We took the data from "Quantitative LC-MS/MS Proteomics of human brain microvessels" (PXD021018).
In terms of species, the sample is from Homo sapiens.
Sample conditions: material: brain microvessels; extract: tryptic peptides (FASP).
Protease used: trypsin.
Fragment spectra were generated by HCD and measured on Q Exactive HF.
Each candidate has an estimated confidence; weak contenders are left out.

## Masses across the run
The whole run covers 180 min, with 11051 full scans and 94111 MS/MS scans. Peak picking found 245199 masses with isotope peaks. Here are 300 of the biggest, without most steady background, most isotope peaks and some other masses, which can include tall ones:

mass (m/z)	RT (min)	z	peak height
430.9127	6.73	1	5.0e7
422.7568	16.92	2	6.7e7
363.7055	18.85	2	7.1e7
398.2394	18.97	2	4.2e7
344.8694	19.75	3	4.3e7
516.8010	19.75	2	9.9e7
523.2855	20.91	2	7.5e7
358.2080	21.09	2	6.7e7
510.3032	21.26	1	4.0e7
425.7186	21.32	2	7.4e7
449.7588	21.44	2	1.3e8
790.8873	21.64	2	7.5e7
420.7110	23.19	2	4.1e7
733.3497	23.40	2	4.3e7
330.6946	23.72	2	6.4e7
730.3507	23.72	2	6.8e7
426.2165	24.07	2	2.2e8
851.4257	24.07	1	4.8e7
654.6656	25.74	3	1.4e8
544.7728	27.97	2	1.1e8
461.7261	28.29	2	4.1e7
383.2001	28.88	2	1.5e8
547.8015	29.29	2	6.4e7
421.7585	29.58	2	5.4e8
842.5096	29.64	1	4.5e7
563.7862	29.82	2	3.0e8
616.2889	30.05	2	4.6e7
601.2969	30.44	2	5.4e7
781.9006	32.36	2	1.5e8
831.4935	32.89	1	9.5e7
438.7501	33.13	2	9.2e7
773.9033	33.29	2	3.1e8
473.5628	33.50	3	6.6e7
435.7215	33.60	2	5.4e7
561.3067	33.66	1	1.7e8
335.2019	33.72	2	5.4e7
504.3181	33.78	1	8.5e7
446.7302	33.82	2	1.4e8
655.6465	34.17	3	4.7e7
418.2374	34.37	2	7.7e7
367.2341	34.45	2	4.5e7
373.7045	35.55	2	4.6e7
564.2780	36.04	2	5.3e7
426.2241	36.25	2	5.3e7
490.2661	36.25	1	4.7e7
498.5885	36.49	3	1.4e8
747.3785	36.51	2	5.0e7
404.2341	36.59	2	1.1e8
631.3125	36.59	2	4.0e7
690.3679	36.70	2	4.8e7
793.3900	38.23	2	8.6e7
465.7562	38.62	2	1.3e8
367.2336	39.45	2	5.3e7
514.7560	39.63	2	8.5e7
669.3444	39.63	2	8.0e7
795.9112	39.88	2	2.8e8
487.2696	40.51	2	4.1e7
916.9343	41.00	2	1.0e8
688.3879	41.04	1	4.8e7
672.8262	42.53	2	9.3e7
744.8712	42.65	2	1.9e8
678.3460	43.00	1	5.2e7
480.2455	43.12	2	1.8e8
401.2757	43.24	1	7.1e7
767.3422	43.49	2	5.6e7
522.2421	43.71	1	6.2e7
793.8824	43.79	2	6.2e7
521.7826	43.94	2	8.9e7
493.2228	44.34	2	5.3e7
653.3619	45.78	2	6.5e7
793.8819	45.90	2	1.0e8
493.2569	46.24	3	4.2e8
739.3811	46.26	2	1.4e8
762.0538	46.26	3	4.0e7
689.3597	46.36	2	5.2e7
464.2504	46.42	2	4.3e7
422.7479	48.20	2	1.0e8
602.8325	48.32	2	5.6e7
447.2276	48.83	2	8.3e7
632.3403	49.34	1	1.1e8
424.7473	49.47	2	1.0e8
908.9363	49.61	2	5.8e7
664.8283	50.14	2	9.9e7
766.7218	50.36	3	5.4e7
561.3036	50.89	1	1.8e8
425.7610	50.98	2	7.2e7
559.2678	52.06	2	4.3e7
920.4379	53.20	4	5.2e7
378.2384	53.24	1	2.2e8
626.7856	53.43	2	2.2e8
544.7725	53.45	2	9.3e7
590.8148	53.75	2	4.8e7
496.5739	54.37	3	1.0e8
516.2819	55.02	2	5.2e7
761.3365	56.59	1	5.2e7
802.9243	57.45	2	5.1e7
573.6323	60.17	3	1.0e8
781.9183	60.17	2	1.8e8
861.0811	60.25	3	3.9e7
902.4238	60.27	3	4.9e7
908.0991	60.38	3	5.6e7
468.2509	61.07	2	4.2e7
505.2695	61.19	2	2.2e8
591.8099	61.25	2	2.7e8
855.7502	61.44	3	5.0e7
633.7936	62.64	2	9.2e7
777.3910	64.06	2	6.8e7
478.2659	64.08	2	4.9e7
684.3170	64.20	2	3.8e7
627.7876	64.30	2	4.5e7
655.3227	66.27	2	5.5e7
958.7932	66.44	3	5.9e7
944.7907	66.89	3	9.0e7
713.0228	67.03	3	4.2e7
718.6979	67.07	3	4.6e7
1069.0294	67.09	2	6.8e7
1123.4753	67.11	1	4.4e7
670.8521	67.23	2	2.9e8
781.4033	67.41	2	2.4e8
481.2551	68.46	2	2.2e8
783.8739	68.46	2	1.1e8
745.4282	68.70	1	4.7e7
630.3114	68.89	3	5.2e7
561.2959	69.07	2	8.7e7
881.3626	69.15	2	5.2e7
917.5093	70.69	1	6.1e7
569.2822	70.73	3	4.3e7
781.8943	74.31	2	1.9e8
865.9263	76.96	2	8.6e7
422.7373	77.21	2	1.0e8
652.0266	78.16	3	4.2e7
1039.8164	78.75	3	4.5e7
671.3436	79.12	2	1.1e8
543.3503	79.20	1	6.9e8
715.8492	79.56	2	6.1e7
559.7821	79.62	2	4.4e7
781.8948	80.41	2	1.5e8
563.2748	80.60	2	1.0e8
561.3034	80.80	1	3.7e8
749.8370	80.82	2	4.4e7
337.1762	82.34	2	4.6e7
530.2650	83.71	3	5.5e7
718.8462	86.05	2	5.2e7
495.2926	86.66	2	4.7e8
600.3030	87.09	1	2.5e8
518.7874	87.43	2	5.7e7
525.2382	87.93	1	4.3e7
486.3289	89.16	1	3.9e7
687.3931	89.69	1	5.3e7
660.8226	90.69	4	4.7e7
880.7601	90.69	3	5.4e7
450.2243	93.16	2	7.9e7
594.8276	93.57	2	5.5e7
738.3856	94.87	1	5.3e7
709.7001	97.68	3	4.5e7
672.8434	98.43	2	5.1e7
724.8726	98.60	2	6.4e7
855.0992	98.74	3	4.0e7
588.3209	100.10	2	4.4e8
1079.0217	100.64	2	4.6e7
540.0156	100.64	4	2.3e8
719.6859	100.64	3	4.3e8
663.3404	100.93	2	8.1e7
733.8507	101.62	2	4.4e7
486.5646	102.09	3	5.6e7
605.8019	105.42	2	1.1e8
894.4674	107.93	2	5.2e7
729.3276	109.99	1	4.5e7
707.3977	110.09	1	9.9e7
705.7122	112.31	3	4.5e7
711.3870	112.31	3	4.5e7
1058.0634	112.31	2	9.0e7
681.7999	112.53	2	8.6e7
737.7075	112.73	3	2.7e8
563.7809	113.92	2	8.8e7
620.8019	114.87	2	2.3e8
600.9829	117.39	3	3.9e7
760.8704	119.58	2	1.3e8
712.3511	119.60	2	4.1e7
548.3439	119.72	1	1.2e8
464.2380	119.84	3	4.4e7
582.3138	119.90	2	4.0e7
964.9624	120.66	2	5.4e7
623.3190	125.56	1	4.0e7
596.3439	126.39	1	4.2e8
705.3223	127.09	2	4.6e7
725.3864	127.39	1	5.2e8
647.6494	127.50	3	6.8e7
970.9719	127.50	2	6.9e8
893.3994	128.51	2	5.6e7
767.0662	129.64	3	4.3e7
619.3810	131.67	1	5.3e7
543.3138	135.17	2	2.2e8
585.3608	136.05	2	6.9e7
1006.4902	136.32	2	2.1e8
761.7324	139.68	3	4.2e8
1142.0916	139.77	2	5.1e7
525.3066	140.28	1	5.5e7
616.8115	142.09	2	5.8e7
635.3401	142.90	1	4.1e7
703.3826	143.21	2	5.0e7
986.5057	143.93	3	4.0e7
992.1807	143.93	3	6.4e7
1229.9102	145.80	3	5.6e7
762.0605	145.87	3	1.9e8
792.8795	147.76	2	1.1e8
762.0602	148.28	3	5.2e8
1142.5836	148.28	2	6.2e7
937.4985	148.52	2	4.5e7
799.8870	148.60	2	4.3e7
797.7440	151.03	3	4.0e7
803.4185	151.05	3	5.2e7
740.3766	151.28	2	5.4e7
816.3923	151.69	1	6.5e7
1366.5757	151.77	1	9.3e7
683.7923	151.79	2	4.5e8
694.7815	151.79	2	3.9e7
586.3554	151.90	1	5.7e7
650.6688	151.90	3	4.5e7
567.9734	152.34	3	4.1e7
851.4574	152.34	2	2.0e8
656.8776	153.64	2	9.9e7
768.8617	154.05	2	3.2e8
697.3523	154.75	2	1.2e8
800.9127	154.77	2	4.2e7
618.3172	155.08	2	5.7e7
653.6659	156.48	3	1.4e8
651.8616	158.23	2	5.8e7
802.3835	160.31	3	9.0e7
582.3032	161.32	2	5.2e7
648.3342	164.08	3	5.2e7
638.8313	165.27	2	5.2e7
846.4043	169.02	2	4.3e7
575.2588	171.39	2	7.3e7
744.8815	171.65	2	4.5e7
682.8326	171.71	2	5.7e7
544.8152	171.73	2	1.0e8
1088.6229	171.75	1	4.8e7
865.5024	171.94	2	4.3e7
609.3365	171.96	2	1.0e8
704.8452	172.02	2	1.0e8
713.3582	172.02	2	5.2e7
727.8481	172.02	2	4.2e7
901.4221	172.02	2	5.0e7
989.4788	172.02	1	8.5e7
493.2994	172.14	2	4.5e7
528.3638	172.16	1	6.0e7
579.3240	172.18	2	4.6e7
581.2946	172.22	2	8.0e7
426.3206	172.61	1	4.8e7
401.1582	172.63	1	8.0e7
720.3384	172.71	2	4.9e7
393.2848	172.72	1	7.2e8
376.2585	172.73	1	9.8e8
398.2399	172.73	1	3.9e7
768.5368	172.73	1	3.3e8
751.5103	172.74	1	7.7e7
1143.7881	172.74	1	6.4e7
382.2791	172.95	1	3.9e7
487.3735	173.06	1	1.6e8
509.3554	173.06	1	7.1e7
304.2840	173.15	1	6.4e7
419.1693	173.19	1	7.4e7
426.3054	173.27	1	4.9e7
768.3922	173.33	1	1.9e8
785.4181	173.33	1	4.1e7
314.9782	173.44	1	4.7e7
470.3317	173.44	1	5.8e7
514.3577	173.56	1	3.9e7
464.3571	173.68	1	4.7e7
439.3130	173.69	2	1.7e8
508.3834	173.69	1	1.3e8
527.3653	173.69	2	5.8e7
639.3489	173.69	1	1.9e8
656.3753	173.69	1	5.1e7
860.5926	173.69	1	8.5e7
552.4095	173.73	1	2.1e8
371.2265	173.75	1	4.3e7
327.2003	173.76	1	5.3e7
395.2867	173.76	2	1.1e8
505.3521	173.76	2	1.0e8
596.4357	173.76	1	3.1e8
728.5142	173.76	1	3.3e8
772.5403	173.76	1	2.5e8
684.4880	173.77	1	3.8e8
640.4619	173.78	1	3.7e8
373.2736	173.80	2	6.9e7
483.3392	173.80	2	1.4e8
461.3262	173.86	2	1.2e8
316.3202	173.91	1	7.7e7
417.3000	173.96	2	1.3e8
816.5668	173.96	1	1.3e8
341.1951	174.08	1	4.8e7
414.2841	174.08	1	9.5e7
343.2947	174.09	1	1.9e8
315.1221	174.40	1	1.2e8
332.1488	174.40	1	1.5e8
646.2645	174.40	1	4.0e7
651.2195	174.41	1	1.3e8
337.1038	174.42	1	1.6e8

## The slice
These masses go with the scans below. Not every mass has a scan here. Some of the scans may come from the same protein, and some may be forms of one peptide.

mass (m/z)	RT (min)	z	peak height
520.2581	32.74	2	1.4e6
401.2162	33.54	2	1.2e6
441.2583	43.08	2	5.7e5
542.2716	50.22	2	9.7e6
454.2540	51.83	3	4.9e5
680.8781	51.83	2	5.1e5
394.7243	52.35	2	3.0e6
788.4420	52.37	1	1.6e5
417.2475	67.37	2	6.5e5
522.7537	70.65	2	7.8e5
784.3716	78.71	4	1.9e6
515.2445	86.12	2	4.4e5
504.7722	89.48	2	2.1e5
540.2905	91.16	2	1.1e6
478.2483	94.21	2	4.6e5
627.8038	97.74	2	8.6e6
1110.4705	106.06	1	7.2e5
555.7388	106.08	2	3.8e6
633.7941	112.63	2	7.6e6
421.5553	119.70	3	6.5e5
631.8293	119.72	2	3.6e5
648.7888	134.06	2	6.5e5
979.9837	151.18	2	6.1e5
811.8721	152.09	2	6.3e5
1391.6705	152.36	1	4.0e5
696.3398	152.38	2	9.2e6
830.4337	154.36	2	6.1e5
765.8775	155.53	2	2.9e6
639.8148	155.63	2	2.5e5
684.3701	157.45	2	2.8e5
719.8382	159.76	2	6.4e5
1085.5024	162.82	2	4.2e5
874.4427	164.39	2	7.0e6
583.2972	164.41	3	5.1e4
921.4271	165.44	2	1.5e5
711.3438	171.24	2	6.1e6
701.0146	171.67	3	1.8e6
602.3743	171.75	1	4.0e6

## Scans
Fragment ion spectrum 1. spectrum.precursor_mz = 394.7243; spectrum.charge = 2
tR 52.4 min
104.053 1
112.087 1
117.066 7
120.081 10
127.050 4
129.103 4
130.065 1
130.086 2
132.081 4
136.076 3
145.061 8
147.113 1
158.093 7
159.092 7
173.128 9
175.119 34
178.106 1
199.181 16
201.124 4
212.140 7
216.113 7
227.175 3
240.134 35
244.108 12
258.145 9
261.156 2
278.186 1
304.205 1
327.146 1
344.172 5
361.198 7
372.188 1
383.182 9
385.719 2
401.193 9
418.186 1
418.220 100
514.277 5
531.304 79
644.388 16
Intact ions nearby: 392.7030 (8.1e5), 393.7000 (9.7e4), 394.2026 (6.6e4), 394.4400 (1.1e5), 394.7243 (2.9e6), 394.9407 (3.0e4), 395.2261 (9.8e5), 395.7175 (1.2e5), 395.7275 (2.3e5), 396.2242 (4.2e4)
Marked peaks:
- y1 +R, 175.119
- y2 +W, 361.198
- y3 +G, 418.220
- y4 +I, 531.304
- y5 +L, 644.388
- b2 +GS, 145.061
- b3 +L, 258.145
- y1-17, 158.093
- y2-17, 344.172
- y3-17, 401.193
- y4-17, 514.277
- b2-18, 127.050
- b3-18, 240.134
- a2, 117.066
- parent-18^2, 385.719
- SL-28 internal, 173.128
- LI-28 internal, 199.181
- SL internal, 201.124
- GW-28 internal, 216.113
- LI internal, 227.175
- GW internal, 244.108
- immonium R-17, 112.087
- immonium W, 159.092
Proposed peptide: GSLIGWR
Probability: 0.99
Also possible: none found

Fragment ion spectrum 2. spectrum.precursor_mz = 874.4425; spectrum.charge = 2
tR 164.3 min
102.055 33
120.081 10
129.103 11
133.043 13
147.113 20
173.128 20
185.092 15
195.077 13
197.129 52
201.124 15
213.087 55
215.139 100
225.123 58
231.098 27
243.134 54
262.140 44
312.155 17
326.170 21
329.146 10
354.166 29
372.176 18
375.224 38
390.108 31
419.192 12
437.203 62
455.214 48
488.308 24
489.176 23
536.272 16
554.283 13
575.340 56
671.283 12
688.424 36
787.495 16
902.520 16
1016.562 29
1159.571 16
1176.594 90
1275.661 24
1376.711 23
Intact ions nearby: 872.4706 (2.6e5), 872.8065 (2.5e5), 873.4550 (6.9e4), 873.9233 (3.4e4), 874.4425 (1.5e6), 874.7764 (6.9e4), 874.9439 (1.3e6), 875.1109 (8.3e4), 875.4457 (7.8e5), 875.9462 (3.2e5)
Marked peaks:
- y1 +K, 147.113
- y2 +D, 262.140
- y3 +L, 375.224
- y4 +L, 488.308
- y5 +S, 575.340
- y6 +L, 688.424
- y7 +V, 787.495
- y8 +D, 902.520
- y9 +N, 1016.562
- y10 +C[+57.0215], 1176.594
- y11 +V, 1275.661
- y12 +T, 1376.711
- b2 +EL, 243.134
- b3 +E, 372.176
- y1-18, 129.103
- y10-17, 1159.571
- b2-18, 225.123
- b3-18, 354.166
- b4-18, 455.214
- b5-18, 554.283
- a1, 102.055
- a2, 215.139
- TV-28 internal, 173.128
- TV internal, 201.124
- ET-18 internal, 213.087
- ET internal, 231.098
- NDV internal, 329.146
- C[+57.0215]ND internal, 390.108
- VC[+57.0215]ND internal, 489.176
- immonium C(cam), 133.043
Proposed peptide: ELETVC[+57.0215]NDVLSLLDK
Probability: 0.99
Also possible: none found

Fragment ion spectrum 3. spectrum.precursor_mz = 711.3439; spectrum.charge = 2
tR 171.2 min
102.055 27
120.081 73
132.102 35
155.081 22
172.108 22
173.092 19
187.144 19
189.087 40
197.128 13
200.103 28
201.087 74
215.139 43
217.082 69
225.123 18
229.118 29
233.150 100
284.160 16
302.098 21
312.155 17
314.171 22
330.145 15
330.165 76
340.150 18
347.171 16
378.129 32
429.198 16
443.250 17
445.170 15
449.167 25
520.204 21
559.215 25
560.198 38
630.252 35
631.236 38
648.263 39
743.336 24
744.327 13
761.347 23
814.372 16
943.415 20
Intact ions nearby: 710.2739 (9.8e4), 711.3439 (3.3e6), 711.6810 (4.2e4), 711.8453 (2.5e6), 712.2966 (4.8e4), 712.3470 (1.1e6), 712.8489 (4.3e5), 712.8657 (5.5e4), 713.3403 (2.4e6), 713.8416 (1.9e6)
Marked peaks:
- y1 +L, 132.102
- y2 +T, 233.150
- b2 +QA, 200.103
- b3 +F, 347.171
- b6 +DDA, 648.263
- b7 +I, 761.347
- y2-18, 215.139
- y3-18, 330.165
- y4-18, 443.250
- b3-17, 330.145
- b4-17, 445.170
- b5-18, 559.215
- b5-17, 560.198
- b6-18, 630.252
- b6-17, 631.236
- b7-18, 743.336
- b7-17, 744.327
- b8-18, 814.372
- b9-18, 943.415
- a2, 172.108
- AE-28 internal, 173.092
- DT-28 internal, 189.087
- AE internal, 201.087
- DT internal, 217.082
- LD internal, 229.118
- DDA internal, 302.098
- IAE internal, 314.171
- FDD internal, 378.129
- AELD internal, 429.198
- AFDD internal, 449.167
- immonium E, 102.055
- immonium F, 120.081
Proposed peptide: QAFDDAIAELDTL
Probability: 0.99
Also possible: none found

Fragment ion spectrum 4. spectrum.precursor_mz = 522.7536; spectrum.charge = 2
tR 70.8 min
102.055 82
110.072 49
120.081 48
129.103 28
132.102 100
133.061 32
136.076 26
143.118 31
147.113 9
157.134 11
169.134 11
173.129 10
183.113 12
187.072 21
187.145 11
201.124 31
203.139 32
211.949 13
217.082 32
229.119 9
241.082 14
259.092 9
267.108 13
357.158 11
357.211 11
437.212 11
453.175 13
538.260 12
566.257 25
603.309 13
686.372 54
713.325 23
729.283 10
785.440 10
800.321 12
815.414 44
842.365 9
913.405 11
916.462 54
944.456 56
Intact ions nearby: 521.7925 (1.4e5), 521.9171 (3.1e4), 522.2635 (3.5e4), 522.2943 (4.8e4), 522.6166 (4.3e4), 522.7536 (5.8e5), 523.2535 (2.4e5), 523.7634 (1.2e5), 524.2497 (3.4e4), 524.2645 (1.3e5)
Marked peaks:
- y1 +L, 132.102
- y2 +A, 203.139
- b4, 437.212
- b5 +E, 566.257
- b6 +F, 713.325
- b7 +E, 842.365
- b8 +A, 913.405
- a2, 143.118
- a5, 538.260
- GEHE internal, 453.175
- immonium E, 102.055
- immonium H, 110.072
- immonium F, 120.081
Proposed peptide: LGEHEFEAL
Probability: 0.99
Also possible: none found

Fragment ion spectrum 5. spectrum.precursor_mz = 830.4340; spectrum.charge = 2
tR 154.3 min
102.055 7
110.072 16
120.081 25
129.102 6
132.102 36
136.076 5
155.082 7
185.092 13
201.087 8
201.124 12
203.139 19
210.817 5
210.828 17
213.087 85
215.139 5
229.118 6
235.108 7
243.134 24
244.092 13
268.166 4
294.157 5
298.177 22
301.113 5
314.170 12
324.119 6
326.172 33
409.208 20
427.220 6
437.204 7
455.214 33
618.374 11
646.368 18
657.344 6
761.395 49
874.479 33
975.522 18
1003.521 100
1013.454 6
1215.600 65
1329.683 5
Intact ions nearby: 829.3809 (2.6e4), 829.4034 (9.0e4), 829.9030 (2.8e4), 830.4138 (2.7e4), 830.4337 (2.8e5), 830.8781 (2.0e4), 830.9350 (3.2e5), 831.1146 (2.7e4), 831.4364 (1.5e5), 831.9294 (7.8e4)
Marked peaks:
- y1 +L, 132.102
- y2 +A, 203.139
- y6, 657.344
- b5, 646.368
- b6 +D, 761.395
- b7 +I, 874.479
- b8 +E, 1003.521
- b10 +PD, 1215.600
- y3-18, 314.170
- a5, 618.374
- a8, 975.522
- PD-28 internal, 185.092
- EA internal, 201.087
- ID-28 internal, 201.124
- PD internal, 213.087
- TI internal, 215.139
- ID internal, 229.118
- IE internal, 243.134
- PDI internal, 326.172
- DIEP internal, 455.214
- immonium E, 102.055
- immonium F, 120.081
Proposed peptide: RFQTIDIEPDIEAL
Probability: 0.99
Also possible: none found

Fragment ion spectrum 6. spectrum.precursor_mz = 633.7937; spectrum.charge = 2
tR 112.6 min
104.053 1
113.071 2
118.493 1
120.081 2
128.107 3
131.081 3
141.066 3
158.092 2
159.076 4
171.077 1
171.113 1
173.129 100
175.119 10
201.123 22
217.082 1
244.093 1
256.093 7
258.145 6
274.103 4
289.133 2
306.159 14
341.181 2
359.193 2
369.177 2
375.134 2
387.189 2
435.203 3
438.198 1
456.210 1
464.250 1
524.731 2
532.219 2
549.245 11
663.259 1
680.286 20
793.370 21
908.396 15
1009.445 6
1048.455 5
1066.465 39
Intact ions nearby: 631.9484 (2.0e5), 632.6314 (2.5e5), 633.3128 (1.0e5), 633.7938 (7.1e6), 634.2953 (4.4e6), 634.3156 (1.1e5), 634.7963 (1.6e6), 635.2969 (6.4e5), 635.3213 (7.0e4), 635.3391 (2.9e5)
Marked peaks:
- y1 +R, 175.119
- y2 +M, 306.159
- y3 +E, 435.203
- y4 +N, 549.245
- y5 +M, 680.286
- y6 +L, 793.370
- y7 +D, 908.396
- y8 +T, 1009.445
- y9 +G, 1066.465
- b2 +SL, 201.123
- b3 +G, 258.145
- b4 +T, 359.193
- y1-17, 158.092
- y2-17, 289.133
- y4-17, 532.219
- y5-17, 663.259
- y9-18, 1048.455
- y9-18^2, 524.731
- b4-18, 341.181
- b5-18, 456.210
- a2, 173.129
- GT-28 internal, 131.081
- GT-18 internal, 141.066
- GT internal, 159.076
- LG internal, 171.113
- TD internal, 217.082
- NE internal, 244.093
- GTD-18 internal, 256.093
- GTD internal, 274.103
- MNE internal, 375.134
- LGTD internal, 387.189
- immonium M, 104.053
Proposed peptide: SLGTDLMNEMR
Probability: 0.99
Also possible: none found

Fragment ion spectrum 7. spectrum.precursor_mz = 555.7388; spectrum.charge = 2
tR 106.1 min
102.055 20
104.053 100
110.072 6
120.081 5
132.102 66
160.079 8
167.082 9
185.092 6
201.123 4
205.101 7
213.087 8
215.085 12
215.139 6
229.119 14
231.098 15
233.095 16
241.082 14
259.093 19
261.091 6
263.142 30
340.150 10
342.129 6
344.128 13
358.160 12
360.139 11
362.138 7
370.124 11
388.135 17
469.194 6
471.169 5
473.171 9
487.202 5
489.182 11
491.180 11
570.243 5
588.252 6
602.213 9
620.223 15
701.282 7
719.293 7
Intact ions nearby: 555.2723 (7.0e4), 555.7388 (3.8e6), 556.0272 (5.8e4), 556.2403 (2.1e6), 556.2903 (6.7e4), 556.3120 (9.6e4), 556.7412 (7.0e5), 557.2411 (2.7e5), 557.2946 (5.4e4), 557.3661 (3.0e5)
Marked peaks:
- y1 +L, 132.102
- y2 +M, 263.142
- b2 +MT, 233.095
- b3 +E, 362.138
- b4 +E, 491.180
- b5 +E, 620.223
- b6 +V, 719.293
- b2-18, 215.085
- b3-18, 344.128
- b4-18, 473.171
- b5-18, 602.213
- b6-18, 701.282
- a2, 205.101
- EV-28 internal, 201.123
- TE-18 internal, 213.087
- EV internal, 229.119
- TE internal, 231.098
- EE-18 internal, 241.082
- EE internal, 259.093
- EM internal, 261.091
- EEV-18 internal, 340.150
- TEE-18 internal, 342.129
- EEV internal, 358.160
- TEE internal, 360.139
- EEE-18 internal, 370.124
- EEE internal, 388.135
- EEEV internal, 487.202
- TEEE internal, 489.182
- immonium E, 102.055
- immonium M, 104.053
Proposed peptide: MTEEEVEML
Probability: 0.99
Also possible: none found

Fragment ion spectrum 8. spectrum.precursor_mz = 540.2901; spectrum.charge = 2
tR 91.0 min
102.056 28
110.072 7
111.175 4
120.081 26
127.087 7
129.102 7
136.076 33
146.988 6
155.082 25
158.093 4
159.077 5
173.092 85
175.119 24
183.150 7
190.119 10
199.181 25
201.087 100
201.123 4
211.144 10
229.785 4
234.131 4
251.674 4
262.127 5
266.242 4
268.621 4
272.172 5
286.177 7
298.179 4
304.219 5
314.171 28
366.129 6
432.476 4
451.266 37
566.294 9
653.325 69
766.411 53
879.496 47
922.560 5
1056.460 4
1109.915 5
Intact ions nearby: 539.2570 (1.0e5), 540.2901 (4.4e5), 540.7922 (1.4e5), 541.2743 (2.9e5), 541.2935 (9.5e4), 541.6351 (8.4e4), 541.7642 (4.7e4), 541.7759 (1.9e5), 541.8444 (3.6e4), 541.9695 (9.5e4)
Marked peaks:
- y1 +R, 175.119
- y3 +YI, 451.266
- y4 +D, 566.294
- y5 +S, 653.325
- y6 +L, 766.411
- y7 +L, 879.496
- b2 +AE, 201.087
- b3 +L, 314.171
- y1-17, 158.093
- a2, 173.092
- a3, 286.177
- LS internal, 201.123
- SDY internal, 366.129
- immonium E, 102.056
- immonium Y, 136.076
Proposed peptide: AELLSDYIR
Probability: 0.99
Also possible: none found

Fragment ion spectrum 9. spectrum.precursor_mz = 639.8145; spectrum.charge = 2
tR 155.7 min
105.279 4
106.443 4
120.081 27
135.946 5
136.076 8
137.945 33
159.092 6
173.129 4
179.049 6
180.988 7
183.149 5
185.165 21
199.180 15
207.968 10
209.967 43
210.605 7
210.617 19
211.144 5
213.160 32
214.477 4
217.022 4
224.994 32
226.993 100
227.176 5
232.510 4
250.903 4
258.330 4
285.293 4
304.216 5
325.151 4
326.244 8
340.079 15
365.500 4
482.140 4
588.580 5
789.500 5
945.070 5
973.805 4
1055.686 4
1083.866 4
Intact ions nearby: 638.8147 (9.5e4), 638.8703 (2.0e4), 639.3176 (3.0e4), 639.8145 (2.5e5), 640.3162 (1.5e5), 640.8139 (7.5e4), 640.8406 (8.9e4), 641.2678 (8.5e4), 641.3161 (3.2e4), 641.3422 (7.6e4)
Marked peaks:
- y2 +UG, 226.993
- y3 +L, 340.079
- b2 +VL, 213.160
- b3 +L, 326.244
- a2, 185.165
Proposed peptide: VLLIENVASLUG
Probability: 0.65
Also possible: something else (confidence 0.35)

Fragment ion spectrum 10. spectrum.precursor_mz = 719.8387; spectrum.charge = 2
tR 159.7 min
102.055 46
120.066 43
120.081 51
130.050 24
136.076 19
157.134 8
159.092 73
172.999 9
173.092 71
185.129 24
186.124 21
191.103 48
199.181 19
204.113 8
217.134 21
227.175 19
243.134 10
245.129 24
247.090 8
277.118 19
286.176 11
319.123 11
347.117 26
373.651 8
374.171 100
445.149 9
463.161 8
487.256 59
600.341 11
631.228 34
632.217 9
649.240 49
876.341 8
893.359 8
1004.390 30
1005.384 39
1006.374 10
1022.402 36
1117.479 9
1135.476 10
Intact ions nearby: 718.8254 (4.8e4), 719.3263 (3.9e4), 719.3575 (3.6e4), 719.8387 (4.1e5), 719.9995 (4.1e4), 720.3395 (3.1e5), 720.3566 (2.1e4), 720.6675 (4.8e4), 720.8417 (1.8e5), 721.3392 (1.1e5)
Marked peaks:
- y1 +T, 120.066
- y2 +A, 191.103
- b2 +WC[+57.0215], 347.117
- b5 +SNT, 649.240
- b7 +PF, 893.359
- b8 +E, 1022.402
- b9 +L, 1135.476
- y1-18, 102.055
- y2-18, 173.092
- y3-18, 286.176
- b5-18, 631.228
- b5-17, 632.217
- b7-17, 876.341
- b8-18, 1004.390
- b8-17, 1005.384
- b9-18, 1117.479
- a2, 319.123
- IA-28 internal, 157.134
- IA internal, 185.129
- LI-28 internal, 199.181
- PF-28 internal, 217.134
- LI internal, 227.175
- EL internal, 243.134
- PF internal, 245.129
- FE internal, 277.118
- PFE internal, 374.171
- C[+57.0215]SNT internal, 463.161
- PFEL internal, 487.256
- PFELI internal, 600.341
- immonium F, 120.081
- immonium W, 159.092
Proposed peptide: WC[+57.0215]SNTPFELIAT
Probability: 0.99
Also possible: none found

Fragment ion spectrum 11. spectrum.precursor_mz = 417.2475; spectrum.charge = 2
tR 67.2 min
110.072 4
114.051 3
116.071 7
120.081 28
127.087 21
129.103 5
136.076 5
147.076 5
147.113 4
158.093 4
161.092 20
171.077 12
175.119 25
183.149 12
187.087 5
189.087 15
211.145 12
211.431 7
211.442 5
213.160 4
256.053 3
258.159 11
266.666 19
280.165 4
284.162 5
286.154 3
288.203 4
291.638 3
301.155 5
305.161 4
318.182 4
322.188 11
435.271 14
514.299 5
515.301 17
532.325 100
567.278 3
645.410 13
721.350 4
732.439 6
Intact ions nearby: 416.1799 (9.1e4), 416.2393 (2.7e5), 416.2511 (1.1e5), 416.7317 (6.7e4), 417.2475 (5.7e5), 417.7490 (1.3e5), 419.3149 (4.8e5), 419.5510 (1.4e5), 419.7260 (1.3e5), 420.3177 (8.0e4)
Marked peaks:
- y1 +R, 175.119
- y2 +F, 322.188
- y3 +L, 435.271
- y4 +P, 532.325
- y4^2, 266.666
- y5 +L, 645.410
- y6 +S, 732.439
- b2 +TS, 189.087
- y1-17, 158.093
- y2-17, 305.161
- y4-17, 515.301
- b2-18, 171.077
- b3-18, 284.162
- a2, 161.092
- LP-28 internal, 183.149
- LP internal, 211.145
- immonium F, 120.081
Proposed peptide: TSLPLFR
Probability: 0.99
Also possible: none found

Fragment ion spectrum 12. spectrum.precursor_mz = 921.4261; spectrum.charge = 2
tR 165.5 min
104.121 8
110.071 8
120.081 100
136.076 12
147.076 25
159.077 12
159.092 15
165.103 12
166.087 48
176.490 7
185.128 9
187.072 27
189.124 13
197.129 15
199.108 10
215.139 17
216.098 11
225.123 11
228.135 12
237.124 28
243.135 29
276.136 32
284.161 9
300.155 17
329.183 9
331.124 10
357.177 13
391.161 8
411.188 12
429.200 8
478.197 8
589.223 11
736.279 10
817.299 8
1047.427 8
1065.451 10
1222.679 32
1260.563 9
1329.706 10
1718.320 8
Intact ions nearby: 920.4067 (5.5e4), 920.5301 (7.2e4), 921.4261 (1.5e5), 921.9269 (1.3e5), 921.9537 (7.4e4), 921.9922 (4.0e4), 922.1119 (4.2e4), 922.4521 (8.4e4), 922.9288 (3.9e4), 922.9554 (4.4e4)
Marked peaks:
- y1 +F, 166.087
- y2 +A, 237.124
- b2 +FQ, 276.136
- b3 +D, 391.161
- b4 +S, 478.197
- b6 +EE, 736.279
- b5-18, 589.223
- b9-17, 1047.427
- LAD internal, 300.155
- ITN internal, 329.183
- QDS internal, 331.124
- NIE internal, 357.177
- ELAD internal, 429.200
- immonium F, 120.081
Proposed peptide: FQDSEEITNIELADAF
Probability: 0.90
Also possible: none found

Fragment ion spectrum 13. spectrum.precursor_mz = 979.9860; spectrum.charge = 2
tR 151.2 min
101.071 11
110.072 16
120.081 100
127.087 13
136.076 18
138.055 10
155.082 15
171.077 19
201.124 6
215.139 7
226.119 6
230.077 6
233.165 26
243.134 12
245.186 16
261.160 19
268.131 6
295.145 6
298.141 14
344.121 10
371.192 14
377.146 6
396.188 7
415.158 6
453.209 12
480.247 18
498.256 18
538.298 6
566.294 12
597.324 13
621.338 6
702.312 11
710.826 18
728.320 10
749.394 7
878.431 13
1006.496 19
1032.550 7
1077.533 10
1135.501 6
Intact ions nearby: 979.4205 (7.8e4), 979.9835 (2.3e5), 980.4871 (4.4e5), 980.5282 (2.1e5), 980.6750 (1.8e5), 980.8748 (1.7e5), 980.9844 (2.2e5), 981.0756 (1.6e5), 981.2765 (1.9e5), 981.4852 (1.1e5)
Marked peaks:
- y2 +LL, 245.186
- b2 +IE, 243.134
- b3 +Q, 371.192
- b5 +LH, 621.338
- b6 +Q, 749.394
- b7 +E, 878.431
- b8 +Q, 1006.496
- b9 +A, 1077.533
- b12^2 +NND, 710.826
- b12-17^2, 702.312
- a2, 215.139
- ND internal, 230.077
- FL-28 internal, 233.165
- FL internal, 261.160
- FF internal, 295.145
- NND internal, 344.121
- NDF internal, 377.146
- ANND internal, 415.158
- immonium Q, 101.071
- immonium H, 110.072
- immonium F, 120.081
Proposed peptide: IEQLHQEQANNDFFLL
Probability: 0.99
Also possible: none found

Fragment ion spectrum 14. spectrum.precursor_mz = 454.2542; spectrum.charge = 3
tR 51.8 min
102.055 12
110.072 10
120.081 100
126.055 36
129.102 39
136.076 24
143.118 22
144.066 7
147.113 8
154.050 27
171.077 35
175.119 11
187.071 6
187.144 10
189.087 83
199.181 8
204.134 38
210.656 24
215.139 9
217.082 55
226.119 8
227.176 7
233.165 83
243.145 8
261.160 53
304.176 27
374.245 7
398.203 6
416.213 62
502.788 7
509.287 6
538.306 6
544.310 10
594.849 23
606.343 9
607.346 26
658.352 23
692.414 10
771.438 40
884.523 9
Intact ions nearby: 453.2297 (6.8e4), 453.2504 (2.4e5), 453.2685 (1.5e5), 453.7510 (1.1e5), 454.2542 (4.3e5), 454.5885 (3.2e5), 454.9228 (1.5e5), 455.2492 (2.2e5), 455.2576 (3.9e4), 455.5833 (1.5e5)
Marked peaks:
- y1 +K, 147.113
- y2 +G, 204.134
- y4 +PD, 416.213
- y5 +K, 544.310
- y6 +N, 658.352
- y7 +I, 771.438
- y8 +L, 884.523
- b2 +SE, 217.082
- y1-18, 129.102
- y4-18, 398.203
- a2, 189.087
- LI-28 internal, 199.181
- LI internal, 227.176
- IF-28 internal, 233.165
- NK internal, 243.145
- IF internal, 261.160
- IFL internal, 374.245
- immonium E, 102.055
- immonium F, 120.081
Proposed peptide: SEIFLINKPDGK
Probability: 0.99
Also possible: none found

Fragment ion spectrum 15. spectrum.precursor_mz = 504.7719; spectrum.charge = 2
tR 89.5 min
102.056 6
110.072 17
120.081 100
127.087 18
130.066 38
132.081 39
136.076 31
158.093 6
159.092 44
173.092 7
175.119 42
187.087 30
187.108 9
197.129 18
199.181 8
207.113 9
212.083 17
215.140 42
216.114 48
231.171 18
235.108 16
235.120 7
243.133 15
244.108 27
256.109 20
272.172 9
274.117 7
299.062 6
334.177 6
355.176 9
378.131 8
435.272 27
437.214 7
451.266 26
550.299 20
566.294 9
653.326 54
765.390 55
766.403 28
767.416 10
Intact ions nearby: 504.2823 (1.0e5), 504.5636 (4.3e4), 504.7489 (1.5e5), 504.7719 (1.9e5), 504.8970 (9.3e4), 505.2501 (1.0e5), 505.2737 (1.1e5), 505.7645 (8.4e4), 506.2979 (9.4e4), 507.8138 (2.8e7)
Relative to scan 8, the neutral mass is about 71.04 Da lighter. Recurring here: scan 8's y1, y3, y4, y5 and y6. Shifted by that mass: scan 8's b3 to 243.133 (b2 here).
Marked peaks:
- y1 +R, 175.119
- y3 +YI, 451.266
- y4 +D, 566.294
- y5 +S, 653.326
- y6 +L, 766.403
- b2 +EL, 243.133
- y1-17, 158.093
- a1, 102.056
- a2, 215.140
- immonium Y, 136.076
Proposed peptide: ELLSDYIR
Probability: 0.99
Also possible: none found

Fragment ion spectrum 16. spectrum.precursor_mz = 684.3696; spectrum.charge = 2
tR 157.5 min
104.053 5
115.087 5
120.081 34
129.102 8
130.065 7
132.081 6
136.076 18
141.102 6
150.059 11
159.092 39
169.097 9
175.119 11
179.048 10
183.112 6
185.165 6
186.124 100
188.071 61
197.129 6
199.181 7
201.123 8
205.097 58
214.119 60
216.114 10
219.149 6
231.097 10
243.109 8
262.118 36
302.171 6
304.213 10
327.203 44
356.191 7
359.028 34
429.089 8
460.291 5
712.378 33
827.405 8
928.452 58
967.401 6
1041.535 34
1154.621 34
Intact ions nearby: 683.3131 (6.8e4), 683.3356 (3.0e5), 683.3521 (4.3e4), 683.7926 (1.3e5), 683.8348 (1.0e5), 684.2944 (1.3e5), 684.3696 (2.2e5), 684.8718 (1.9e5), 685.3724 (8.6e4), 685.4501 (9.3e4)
Marked peaks:
- y1 +R, 175.119
- y6, 712.378
- y7 +D, 827.405
- y8 +T, 928.452
- y9 +I, 1041.535
- y10 +L, 1154.621
- b2 +NV, 214.119
- b3 +L, 327.203
- a2, 186.124
- FG internal, 205.097
- immonium F, 120.081
Proposed peptide: NVLITDFFGSVR
Probability: 0.99
Also possible: none found

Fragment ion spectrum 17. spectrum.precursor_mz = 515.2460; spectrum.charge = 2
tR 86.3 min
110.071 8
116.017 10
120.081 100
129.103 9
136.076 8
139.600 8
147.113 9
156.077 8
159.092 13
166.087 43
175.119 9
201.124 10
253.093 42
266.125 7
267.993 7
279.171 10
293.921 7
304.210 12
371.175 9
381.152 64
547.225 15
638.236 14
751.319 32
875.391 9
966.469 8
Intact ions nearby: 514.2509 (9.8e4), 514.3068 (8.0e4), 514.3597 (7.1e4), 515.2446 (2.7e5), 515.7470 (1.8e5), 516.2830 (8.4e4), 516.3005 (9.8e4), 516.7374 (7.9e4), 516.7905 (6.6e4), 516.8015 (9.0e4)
Marked peaks:
- y1 +F, 166.087
- y2 +I, 279.171
- b2 +DH, 253.093
- b3 +Q, 381.152
- b5 +PC[+57.0215], 638.236
- b6 +I, 751.319
- HQ internal, 266.125
- PC[+57.0215]I internal, 371.175
- immonium H, 110.071
- immonium F, 120.081
Proposed peptide: DHQPC[+57.0215]IIF
Probability: 0.99
Also possible: none found

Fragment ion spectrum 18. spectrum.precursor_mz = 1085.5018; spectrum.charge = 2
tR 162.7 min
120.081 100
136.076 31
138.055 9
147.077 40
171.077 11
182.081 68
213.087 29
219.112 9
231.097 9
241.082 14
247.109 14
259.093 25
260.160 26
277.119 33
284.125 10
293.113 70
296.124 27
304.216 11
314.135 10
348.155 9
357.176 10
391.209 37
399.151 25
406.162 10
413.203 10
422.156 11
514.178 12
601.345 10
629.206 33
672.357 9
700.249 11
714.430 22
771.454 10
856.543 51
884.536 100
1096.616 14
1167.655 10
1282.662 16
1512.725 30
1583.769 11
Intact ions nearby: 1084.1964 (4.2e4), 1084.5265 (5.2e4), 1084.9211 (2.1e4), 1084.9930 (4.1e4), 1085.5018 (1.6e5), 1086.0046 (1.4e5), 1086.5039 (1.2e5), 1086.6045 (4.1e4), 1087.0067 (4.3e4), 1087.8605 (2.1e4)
Marked peaks:
- y1 +Y, 182.081
- b3 +SFR, 391.209
- b5 +PL, 601.345
- b6 +L, 714.430
- b7 +G, 771.454
- b8 +L, 884.536
- b10 +PD, 1096.616
- b11 +A, 1167.655
- b14 +DDD, 1512.725
- b15 +A, 1583.769
- y2-18, 293.113
- y3-18, 422.156
- a8, 856.543
- PD internal, 213.087
- AF internal, 219.112
- EE-28 internal, 231.097
- EE-18 internal, 241.082
- EE internal, 259.093
- FE internal, 277.119
- PDA internal, 284.125
- AFE internal, 348.155
- PDAD internal, 399.151
- FEE internal, 406.162
- PDADD internal, 514.178
- PDADDD internal, 629.206
- immonium F, 120.081
- immonium Y, 136.076
Proposed peptide: SFRPLLGLPDADDDAFEEY
Probability: 0.99
Also possible: none found

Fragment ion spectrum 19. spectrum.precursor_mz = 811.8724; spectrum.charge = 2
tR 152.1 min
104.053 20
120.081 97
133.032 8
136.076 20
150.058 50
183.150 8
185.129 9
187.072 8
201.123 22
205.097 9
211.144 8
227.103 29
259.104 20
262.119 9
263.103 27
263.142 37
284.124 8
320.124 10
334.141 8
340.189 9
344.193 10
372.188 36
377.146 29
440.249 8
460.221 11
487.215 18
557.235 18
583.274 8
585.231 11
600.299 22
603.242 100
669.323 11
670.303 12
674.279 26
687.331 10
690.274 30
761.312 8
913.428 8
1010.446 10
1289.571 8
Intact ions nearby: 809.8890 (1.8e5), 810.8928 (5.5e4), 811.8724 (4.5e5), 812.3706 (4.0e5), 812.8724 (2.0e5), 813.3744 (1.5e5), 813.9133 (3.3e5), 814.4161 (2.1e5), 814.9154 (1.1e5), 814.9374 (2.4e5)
Marked peaks:
- y1 +M, 150.058
- y2 +I, 263.142
- b2 +IS, 201.123
- b4 +GN, 372.188
- b6 +LD, 600.299
- b7 +S, 687.331
- b9 +PE, 913.428
- b13, 1289.571
- b6-17, 583.274
- b7-18, 669.323
- b7-17, 670.303
- b11-17, 1010.446
- a4, 344.193
- AI internal, 185.129
- EG internal, 187.072
- GF internal, 205.097
- PE internal, 227.103
- SGN internal, 259.104
- GGF internal, 262.119
- FD internal, 263.103
- PEG internal, 284.124
- GFD internal, 320.124
- FDA internal, 334.141
- GGFD internal, 377.146
- PEGGFD internal, 603.242
- immonium M, 104.053
- immonium F, 120.081
Proposed peptide: ISGNLDSPEGGFDAIM
Probability: 0.99
Also possible: none found

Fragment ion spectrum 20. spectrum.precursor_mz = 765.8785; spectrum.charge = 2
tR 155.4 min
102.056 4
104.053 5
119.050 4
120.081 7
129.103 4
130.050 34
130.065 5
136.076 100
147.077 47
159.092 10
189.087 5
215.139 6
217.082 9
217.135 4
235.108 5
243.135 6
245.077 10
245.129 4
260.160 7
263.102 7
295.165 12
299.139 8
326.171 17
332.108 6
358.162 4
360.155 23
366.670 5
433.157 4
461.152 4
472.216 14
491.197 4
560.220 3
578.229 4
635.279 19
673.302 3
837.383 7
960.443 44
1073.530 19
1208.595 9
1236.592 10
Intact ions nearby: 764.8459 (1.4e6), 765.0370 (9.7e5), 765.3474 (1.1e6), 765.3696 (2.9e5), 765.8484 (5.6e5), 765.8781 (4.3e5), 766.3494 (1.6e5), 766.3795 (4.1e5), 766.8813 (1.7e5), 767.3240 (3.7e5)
Marked peaks:
- y2 +YL, 295.165
- b4, 472.216
- b5 +Y, 635.279
- b6^2 +P, 366.670
- b8 +ID, 960.443
- b9 +L, 1073.530
- b10 +Y, 1236.592
- a10, 1208.595
- ED-28 internal, 217.082
- ED internal, 245.077
- PID internal, 326.171
- immonium E, 102.056
- immonium Y, 136.076
Proposed peptide: RAEDYPIDLYYL
Probability: 0.99
Also possible: none found

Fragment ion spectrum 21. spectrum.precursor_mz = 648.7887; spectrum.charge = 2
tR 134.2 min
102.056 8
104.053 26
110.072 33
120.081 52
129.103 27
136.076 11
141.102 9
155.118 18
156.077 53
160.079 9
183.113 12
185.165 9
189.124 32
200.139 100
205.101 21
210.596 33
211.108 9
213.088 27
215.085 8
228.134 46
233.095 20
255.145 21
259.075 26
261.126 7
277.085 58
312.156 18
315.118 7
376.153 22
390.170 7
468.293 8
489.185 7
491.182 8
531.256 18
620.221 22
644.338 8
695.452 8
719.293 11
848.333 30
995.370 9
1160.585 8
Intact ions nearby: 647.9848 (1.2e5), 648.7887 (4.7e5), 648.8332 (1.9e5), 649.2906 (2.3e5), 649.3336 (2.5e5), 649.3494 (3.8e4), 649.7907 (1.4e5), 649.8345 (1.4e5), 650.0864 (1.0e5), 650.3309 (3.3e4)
Compared with scan 7, the neutral mass is about 186.10 Da heavier. Recurring here: that scan's b2, b4, b5 and b6.
Marked peaks:
- y2 +VA, 189.124
- b2 +MT, 233.095
- b4 +EE, 491.182
- b5 +E, 620.221
- b6 +V, 719.293
- b7 +E, 848.333
- b8 +M[+15.9949], 995.370
- b2-18, 215.085
- a2, 205.101
- VEM[+15.9949] internal, 376.153
- EM[+15.9949]L internal, 390.170
- TEEE internal, 489.185
- immonium E, 102.056
- immonium M, 104.053
Proposed peptide: MTEEEVEM[+15.9949]LVA
Probability: 0.99
Also possible: none found

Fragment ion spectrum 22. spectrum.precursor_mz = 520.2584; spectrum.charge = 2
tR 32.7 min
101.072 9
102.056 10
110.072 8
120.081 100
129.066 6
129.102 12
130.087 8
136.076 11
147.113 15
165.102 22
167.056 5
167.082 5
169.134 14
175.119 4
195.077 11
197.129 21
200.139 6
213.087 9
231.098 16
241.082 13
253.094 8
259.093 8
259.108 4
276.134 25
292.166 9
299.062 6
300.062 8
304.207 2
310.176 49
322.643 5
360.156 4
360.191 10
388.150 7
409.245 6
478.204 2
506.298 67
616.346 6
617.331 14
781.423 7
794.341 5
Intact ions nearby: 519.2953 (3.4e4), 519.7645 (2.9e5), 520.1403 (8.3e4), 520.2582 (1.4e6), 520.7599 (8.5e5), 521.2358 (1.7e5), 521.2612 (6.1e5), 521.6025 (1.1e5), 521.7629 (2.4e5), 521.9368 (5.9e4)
Marked peaks:
- y1 +K, 147.113
- y2 +Y, 310.176
- y3 +V, 409.245
- y4 +P, 506.298
- y6 +FQ, 781.423
- b2 +EE, 259.093
- y1-18, 129.102
- y1-17, 130.087
- y2-18, 292.166
- y5-17, 617.331
- b2-18, 241.082
- b3-18, 388.150
- a1, 102.056
- a2, 231.098
- PV-28 internal, 169.134
- PV internal, 197.129
- FQ internal, 276.134
- PVY internal, 360.191
- immonium Q, 101.072
- immonium F, 120.081
- immonium Y, 136.076
Proposed peptide: EEFQPVYK
Probability: 0.99
Also possible: none found

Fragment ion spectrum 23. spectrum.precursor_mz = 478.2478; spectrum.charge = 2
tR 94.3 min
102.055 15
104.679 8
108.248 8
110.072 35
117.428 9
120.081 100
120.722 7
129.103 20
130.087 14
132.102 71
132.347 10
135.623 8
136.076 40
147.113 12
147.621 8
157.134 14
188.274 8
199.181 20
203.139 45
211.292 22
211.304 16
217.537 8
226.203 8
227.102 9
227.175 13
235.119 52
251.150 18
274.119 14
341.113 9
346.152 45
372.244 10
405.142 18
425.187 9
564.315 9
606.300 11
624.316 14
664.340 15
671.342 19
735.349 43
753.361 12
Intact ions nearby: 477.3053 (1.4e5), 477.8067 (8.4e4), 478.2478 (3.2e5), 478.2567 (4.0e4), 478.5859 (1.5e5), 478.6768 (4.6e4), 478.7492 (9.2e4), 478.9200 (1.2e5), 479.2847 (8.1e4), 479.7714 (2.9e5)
Marked peaks:
- y1 +L, 132.102
- y2 +A, 203.139
- b2 +HP, 235.119
- b5 +ELF, 624.316
- b6 +E, 753.361
- b3-18, 346.152
- b5-18, 606.300
- b6-18, 735.349
- PE internal, 227.102
- immonium E, 102.055
- immonium H, 110.072
- immonium F, 120.081
Proposed peptide: HPELFEAL
Probability: 0.95
Also possible: none found

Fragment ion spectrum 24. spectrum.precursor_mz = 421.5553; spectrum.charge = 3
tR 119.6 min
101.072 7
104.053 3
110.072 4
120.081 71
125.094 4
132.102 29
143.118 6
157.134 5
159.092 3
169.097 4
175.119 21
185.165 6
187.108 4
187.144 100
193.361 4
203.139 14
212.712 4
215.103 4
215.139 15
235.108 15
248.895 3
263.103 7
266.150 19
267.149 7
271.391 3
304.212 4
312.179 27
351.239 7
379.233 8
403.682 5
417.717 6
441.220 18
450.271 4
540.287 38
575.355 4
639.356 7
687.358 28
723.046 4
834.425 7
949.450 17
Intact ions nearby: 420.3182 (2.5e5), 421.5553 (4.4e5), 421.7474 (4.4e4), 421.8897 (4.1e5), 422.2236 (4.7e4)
Marked peaks:
- y1 +R, 175.119
- y2 +H, 312.179
- y3 +E, 441.220
- y4 +V, 540.287
- y5 +F, 687.358
- y6 +F, 834.425
- y6^2, 417.717
- y7 +D, 949.450
- b2 +TL, 215.139
- a2, 187.144
- VD-28 internal, 187.108
- VD internal, 215.103
- DF-28 internal, 235.108
- DF internal, 263.103
- immonium H, 110.072
- immonium F, 120.081
Proposed peptide: TLVDFFVEHR
Probability: 0.99
Also possible: none found

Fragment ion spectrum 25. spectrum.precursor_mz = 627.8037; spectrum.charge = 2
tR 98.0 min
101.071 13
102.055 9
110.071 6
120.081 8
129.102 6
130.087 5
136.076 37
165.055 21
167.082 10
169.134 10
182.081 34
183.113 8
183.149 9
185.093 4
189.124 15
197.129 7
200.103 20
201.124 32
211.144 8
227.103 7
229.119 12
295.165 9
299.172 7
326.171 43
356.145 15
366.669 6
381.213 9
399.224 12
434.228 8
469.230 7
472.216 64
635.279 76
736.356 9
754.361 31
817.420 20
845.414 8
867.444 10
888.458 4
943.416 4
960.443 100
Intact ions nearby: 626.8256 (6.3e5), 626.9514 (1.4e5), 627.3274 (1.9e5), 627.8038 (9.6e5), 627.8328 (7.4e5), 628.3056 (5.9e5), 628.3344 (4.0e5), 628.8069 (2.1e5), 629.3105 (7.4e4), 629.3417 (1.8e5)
Relative to scan 20, the neutral mass is about 276.15 Da lighter. Recurring here: scan 20's b4, b5, b6^2 and b8.
Marked peaks:
- y1 +Y, 182.081
- y2 +L, 295.165
- b4, 472.216
- b5 +Y, 635.279
- b6^2 +P, 366.669
- b7 +I, 845.414
- b8 +D, 960.443
- b8-17, 943.416
- a7, 817.420
- PI-28 internal, 183.149
- ID-28 internal, 201.124
- PI internal, 211.144
- ID internal, 229.119
- PID internal, 326.171
- immonium E, 102.055
- immonium Y, 136.076
Proposed peptide: RAEDYPIDLY
Probability: 0.99
Also possible: none found

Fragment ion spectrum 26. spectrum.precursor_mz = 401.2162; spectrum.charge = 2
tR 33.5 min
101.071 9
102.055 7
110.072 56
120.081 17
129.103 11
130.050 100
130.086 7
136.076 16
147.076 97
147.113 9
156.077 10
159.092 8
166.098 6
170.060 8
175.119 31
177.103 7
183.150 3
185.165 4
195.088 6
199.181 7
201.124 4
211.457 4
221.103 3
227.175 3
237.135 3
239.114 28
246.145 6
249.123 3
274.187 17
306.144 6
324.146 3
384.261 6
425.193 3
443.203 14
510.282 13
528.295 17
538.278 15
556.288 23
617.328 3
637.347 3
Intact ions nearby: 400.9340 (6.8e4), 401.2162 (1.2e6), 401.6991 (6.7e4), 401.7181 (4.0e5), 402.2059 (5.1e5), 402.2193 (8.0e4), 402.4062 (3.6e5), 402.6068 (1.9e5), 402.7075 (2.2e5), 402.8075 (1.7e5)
Marked peaks:
- y1 +Q, 147.076
- y2 +V, 246.145
- b2 +HT, 239.114
- b4 +FG, 443.203
- b5 +L, 556.288
- y1-17, 130.050
- b2-18, 221.103
- b4-18, 425.193
- b5-18, 538.278
- b6-18, 637.347
- a5, 528.295
- TF internal, 249.123
- TFG internal, 306.144
- immonium Q, 101.071
- immonium H, 110.072
- immonium F, 120.081
Proposed peptide: HTFGLVQ
Probability: 0.95
Also possible: none found

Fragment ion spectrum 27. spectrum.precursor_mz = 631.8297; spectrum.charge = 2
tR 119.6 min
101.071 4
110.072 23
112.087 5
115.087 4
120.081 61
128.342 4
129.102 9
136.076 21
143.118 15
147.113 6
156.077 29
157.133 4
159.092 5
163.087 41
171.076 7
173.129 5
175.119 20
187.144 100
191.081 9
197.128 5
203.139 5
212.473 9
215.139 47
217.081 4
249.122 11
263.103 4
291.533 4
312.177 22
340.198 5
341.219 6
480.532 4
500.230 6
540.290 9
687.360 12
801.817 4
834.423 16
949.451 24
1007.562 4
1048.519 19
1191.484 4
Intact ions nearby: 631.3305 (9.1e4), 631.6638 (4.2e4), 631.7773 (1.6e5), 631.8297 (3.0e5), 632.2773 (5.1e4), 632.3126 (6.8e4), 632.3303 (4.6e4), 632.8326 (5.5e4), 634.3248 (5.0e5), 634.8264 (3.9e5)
Same neutral mass as scan 24, in a different charge state and at about the same time. The peaks in common include that scan's b2, y1, y2, y4, y5, y6 and y7.
Marked peaks:
- y1 +R, 175.119
- y2 +H, 312.177
- y4 +VE, 540.290
- y5 +F, 687.360
- y6 +F, 834.423
- y7 +D, 949.451
- y8 +V, 1048.519
- b2 +TL, 215.139
- b2-18, 197.128
- a2, 187.144
- DF internal, 263.103
- immonium H, 110.072
- immonium R-17, 112.087
- immonium F, 120.081
Proposed peptide: TLVDFFVEHR
Probability: 0.99
Also possible: none found

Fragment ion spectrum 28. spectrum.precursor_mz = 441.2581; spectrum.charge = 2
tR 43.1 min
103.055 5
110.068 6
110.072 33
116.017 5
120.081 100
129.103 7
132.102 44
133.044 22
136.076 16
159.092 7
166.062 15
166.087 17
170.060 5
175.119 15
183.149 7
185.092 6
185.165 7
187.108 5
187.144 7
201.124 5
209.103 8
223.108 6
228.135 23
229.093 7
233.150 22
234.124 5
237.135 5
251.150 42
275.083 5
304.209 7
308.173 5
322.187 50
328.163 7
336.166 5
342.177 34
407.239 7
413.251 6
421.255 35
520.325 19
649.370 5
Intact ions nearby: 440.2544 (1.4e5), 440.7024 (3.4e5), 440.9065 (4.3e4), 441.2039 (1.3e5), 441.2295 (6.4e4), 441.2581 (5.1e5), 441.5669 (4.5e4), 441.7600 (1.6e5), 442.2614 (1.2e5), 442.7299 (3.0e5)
Marked peaks:
- y1 +L, 132.102
- y2 +T, 233.150
- b2 +LH, 251.150
- b3 +A, 322.187
- b4 +V, 421.255
- b5 +V, 520.325
- b6 +E, 649.370
- HAV internal, 308.173
- HAVV internal, 407.239
- immonium H, 110.072
Proposed peptide: LHAVVETL
Probability: 0.99
Also possible: none found

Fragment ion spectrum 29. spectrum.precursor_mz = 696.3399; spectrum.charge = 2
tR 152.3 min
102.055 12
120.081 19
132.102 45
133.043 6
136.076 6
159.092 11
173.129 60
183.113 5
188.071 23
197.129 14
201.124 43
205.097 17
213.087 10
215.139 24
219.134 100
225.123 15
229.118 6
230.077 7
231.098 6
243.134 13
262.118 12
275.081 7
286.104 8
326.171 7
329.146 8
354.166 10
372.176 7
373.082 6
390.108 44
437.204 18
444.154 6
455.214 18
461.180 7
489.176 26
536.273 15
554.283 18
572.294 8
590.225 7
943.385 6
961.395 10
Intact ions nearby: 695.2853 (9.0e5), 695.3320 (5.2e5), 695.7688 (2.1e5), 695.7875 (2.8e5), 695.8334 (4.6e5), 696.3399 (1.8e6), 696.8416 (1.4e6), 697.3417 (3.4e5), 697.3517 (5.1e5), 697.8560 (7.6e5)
Against scan 2, the neutral mass is about 356.21 Da lighter. The peaks in common include scan 2's b2 and b3. Shifted by that mass: scan 2's y4 to 132.102 (y1 here), y5 to 219.134 (y2 here).
Marked peaks:
- y1 +L, 132.102
- y2 +S, 219.134
- b2 +EL, 243.134
- b3 +E, 372.176
- b5 +TV, 572.294
- b8 +C[+57.0215]ND, 961.395
- y2-18, 201.124
- b2-18, 225.123
- b3-18, 354.166
- b4-18, 455.214
- b5-18, 554.283
- b8-18, 943.385
- a1, 102.055
- a2, 215.139
- ET-18 internal, 213.087
- ND internal, 230.077
- ET internal, 231.098
- C[+57.0215]N internal, 275.081
- NDV internal, 329.146
- C[+57.0215]ND internal, 390.108
- VC[+57.0215]ND internal, 489.176
- immonium C(cam), 133.043
Proposed peptide: ELETVC[+57.0215]NDVLSL
Probability: 0.99
Also possible: none found

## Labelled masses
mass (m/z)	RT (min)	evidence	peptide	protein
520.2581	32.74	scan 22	EEFQPVYK	ITGB1
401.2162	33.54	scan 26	HTFGLVQ	TMEM205
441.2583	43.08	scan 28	LHAVVETL	SNX1
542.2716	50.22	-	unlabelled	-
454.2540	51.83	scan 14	SEIFLINKPDGK	ATL1
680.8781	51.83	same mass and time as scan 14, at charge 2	SEIFLINKPDGK	ATL1
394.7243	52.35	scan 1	GSLIGWR	ITGB1
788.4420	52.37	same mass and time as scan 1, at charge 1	GSLIGWR	ITGB1
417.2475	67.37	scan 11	TSLPLFR	SNX1
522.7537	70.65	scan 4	LGEHEFEAL	ADD2
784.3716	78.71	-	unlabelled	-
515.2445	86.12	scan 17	DHQPC[+57.0215]IIF	PSMC6
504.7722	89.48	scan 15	ELLSDYIR	SNX1 (or a close relative)
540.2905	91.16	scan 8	AELLSDYIR	SNX1
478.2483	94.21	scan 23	HPELFEAL	PSMC5
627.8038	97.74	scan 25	RAEDYPIDLY	ITGB1
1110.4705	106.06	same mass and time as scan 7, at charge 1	MTEEEVEML	MYL6
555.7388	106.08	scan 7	MTEEEVEML	MYL6
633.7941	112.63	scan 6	SLGTDLMNEMR	ITGB1
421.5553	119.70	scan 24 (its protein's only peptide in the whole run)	TLVDFFVEHR	ST8SIA3 (rests on one peptide)
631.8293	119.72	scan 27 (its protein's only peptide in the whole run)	TLVDFFVEHR	ST8SIA3 (rests on one peptide)
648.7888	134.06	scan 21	MTEEEVEM[+15.9949]LVA	MYL6
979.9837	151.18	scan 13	IEQLHQEQANNDFFLL	SNX1
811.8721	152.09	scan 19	ISGNLDSPEGGFDAIM	ITGB1
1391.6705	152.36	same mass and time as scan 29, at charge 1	ELETVC[+57.0215]NDVLSL	YWHAH
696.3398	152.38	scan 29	ELETVC[+57.0215]NDVLSL	YWHAH
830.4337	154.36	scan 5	RFQTIDIEPDIEAL	GPX1
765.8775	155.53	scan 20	RAEDYPIDLYYL	ITGB1
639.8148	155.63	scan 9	VLLIENVASLUG (uncertain)	GPX1, if the peptide is right
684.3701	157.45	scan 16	NVLITDFFGSVR	PIGK
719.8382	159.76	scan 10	WC[+57.0215]SNTPFELIAT	MTURN
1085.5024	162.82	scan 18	SFRPLLGLPDADDDAFEEY	MTURN
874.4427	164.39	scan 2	ELETVC[+57.0215]NDVLSLLDK	YWHAH
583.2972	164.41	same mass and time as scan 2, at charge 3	ELETVC[+57.0215]NDVLSLLDK	YWHAH
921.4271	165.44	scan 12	FQDSEEITNIELADAF	PIGK
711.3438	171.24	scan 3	QAFDDAIAELDTL	YWHAH
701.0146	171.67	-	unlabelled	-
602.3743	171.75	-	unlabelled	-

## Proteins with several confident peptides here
- Scans 1, 6, 19, 20, 22 and 25: 6 peptides of Integrin beta-1 (ITGB1, P05556). These scans cover residues 137-148, 164-174, 241-256, 262-268 and 339-346 of its 798 residues.
- Scans 2, 3 and 29: 3 peptides of 14-3-3 protein eta (YWHAH, Q04917). These scans cover residues 92-106 and 199-211 of its 246 residues.
- Scans 7 and 21: 2 peptides of Myosin light polypeptide 6 (MYL6, P60660). These scans cover residues 120-130 of its 151 residues.
- Scans 8, 11, 13, 15 and 28: 5 peptides of Sorting nexin-1 (SNX1, Q13596). These scans cover residues 171-177, 326-333 and 377-401 of its 522 residues. 1 of the peptides could also come from a close relative.
- Scans 10 and 18: 2 peptides of Maturin (MTURN, Q8N3F0). These scans cover residues 13-24 and 92-110 of its 131 residues.
- Scans 12 and 16: 2 peptides of GPI-anchor transamidase (PIGK, Q92643). These scans cover residues 172-187 and 297-308 of its 395 residues.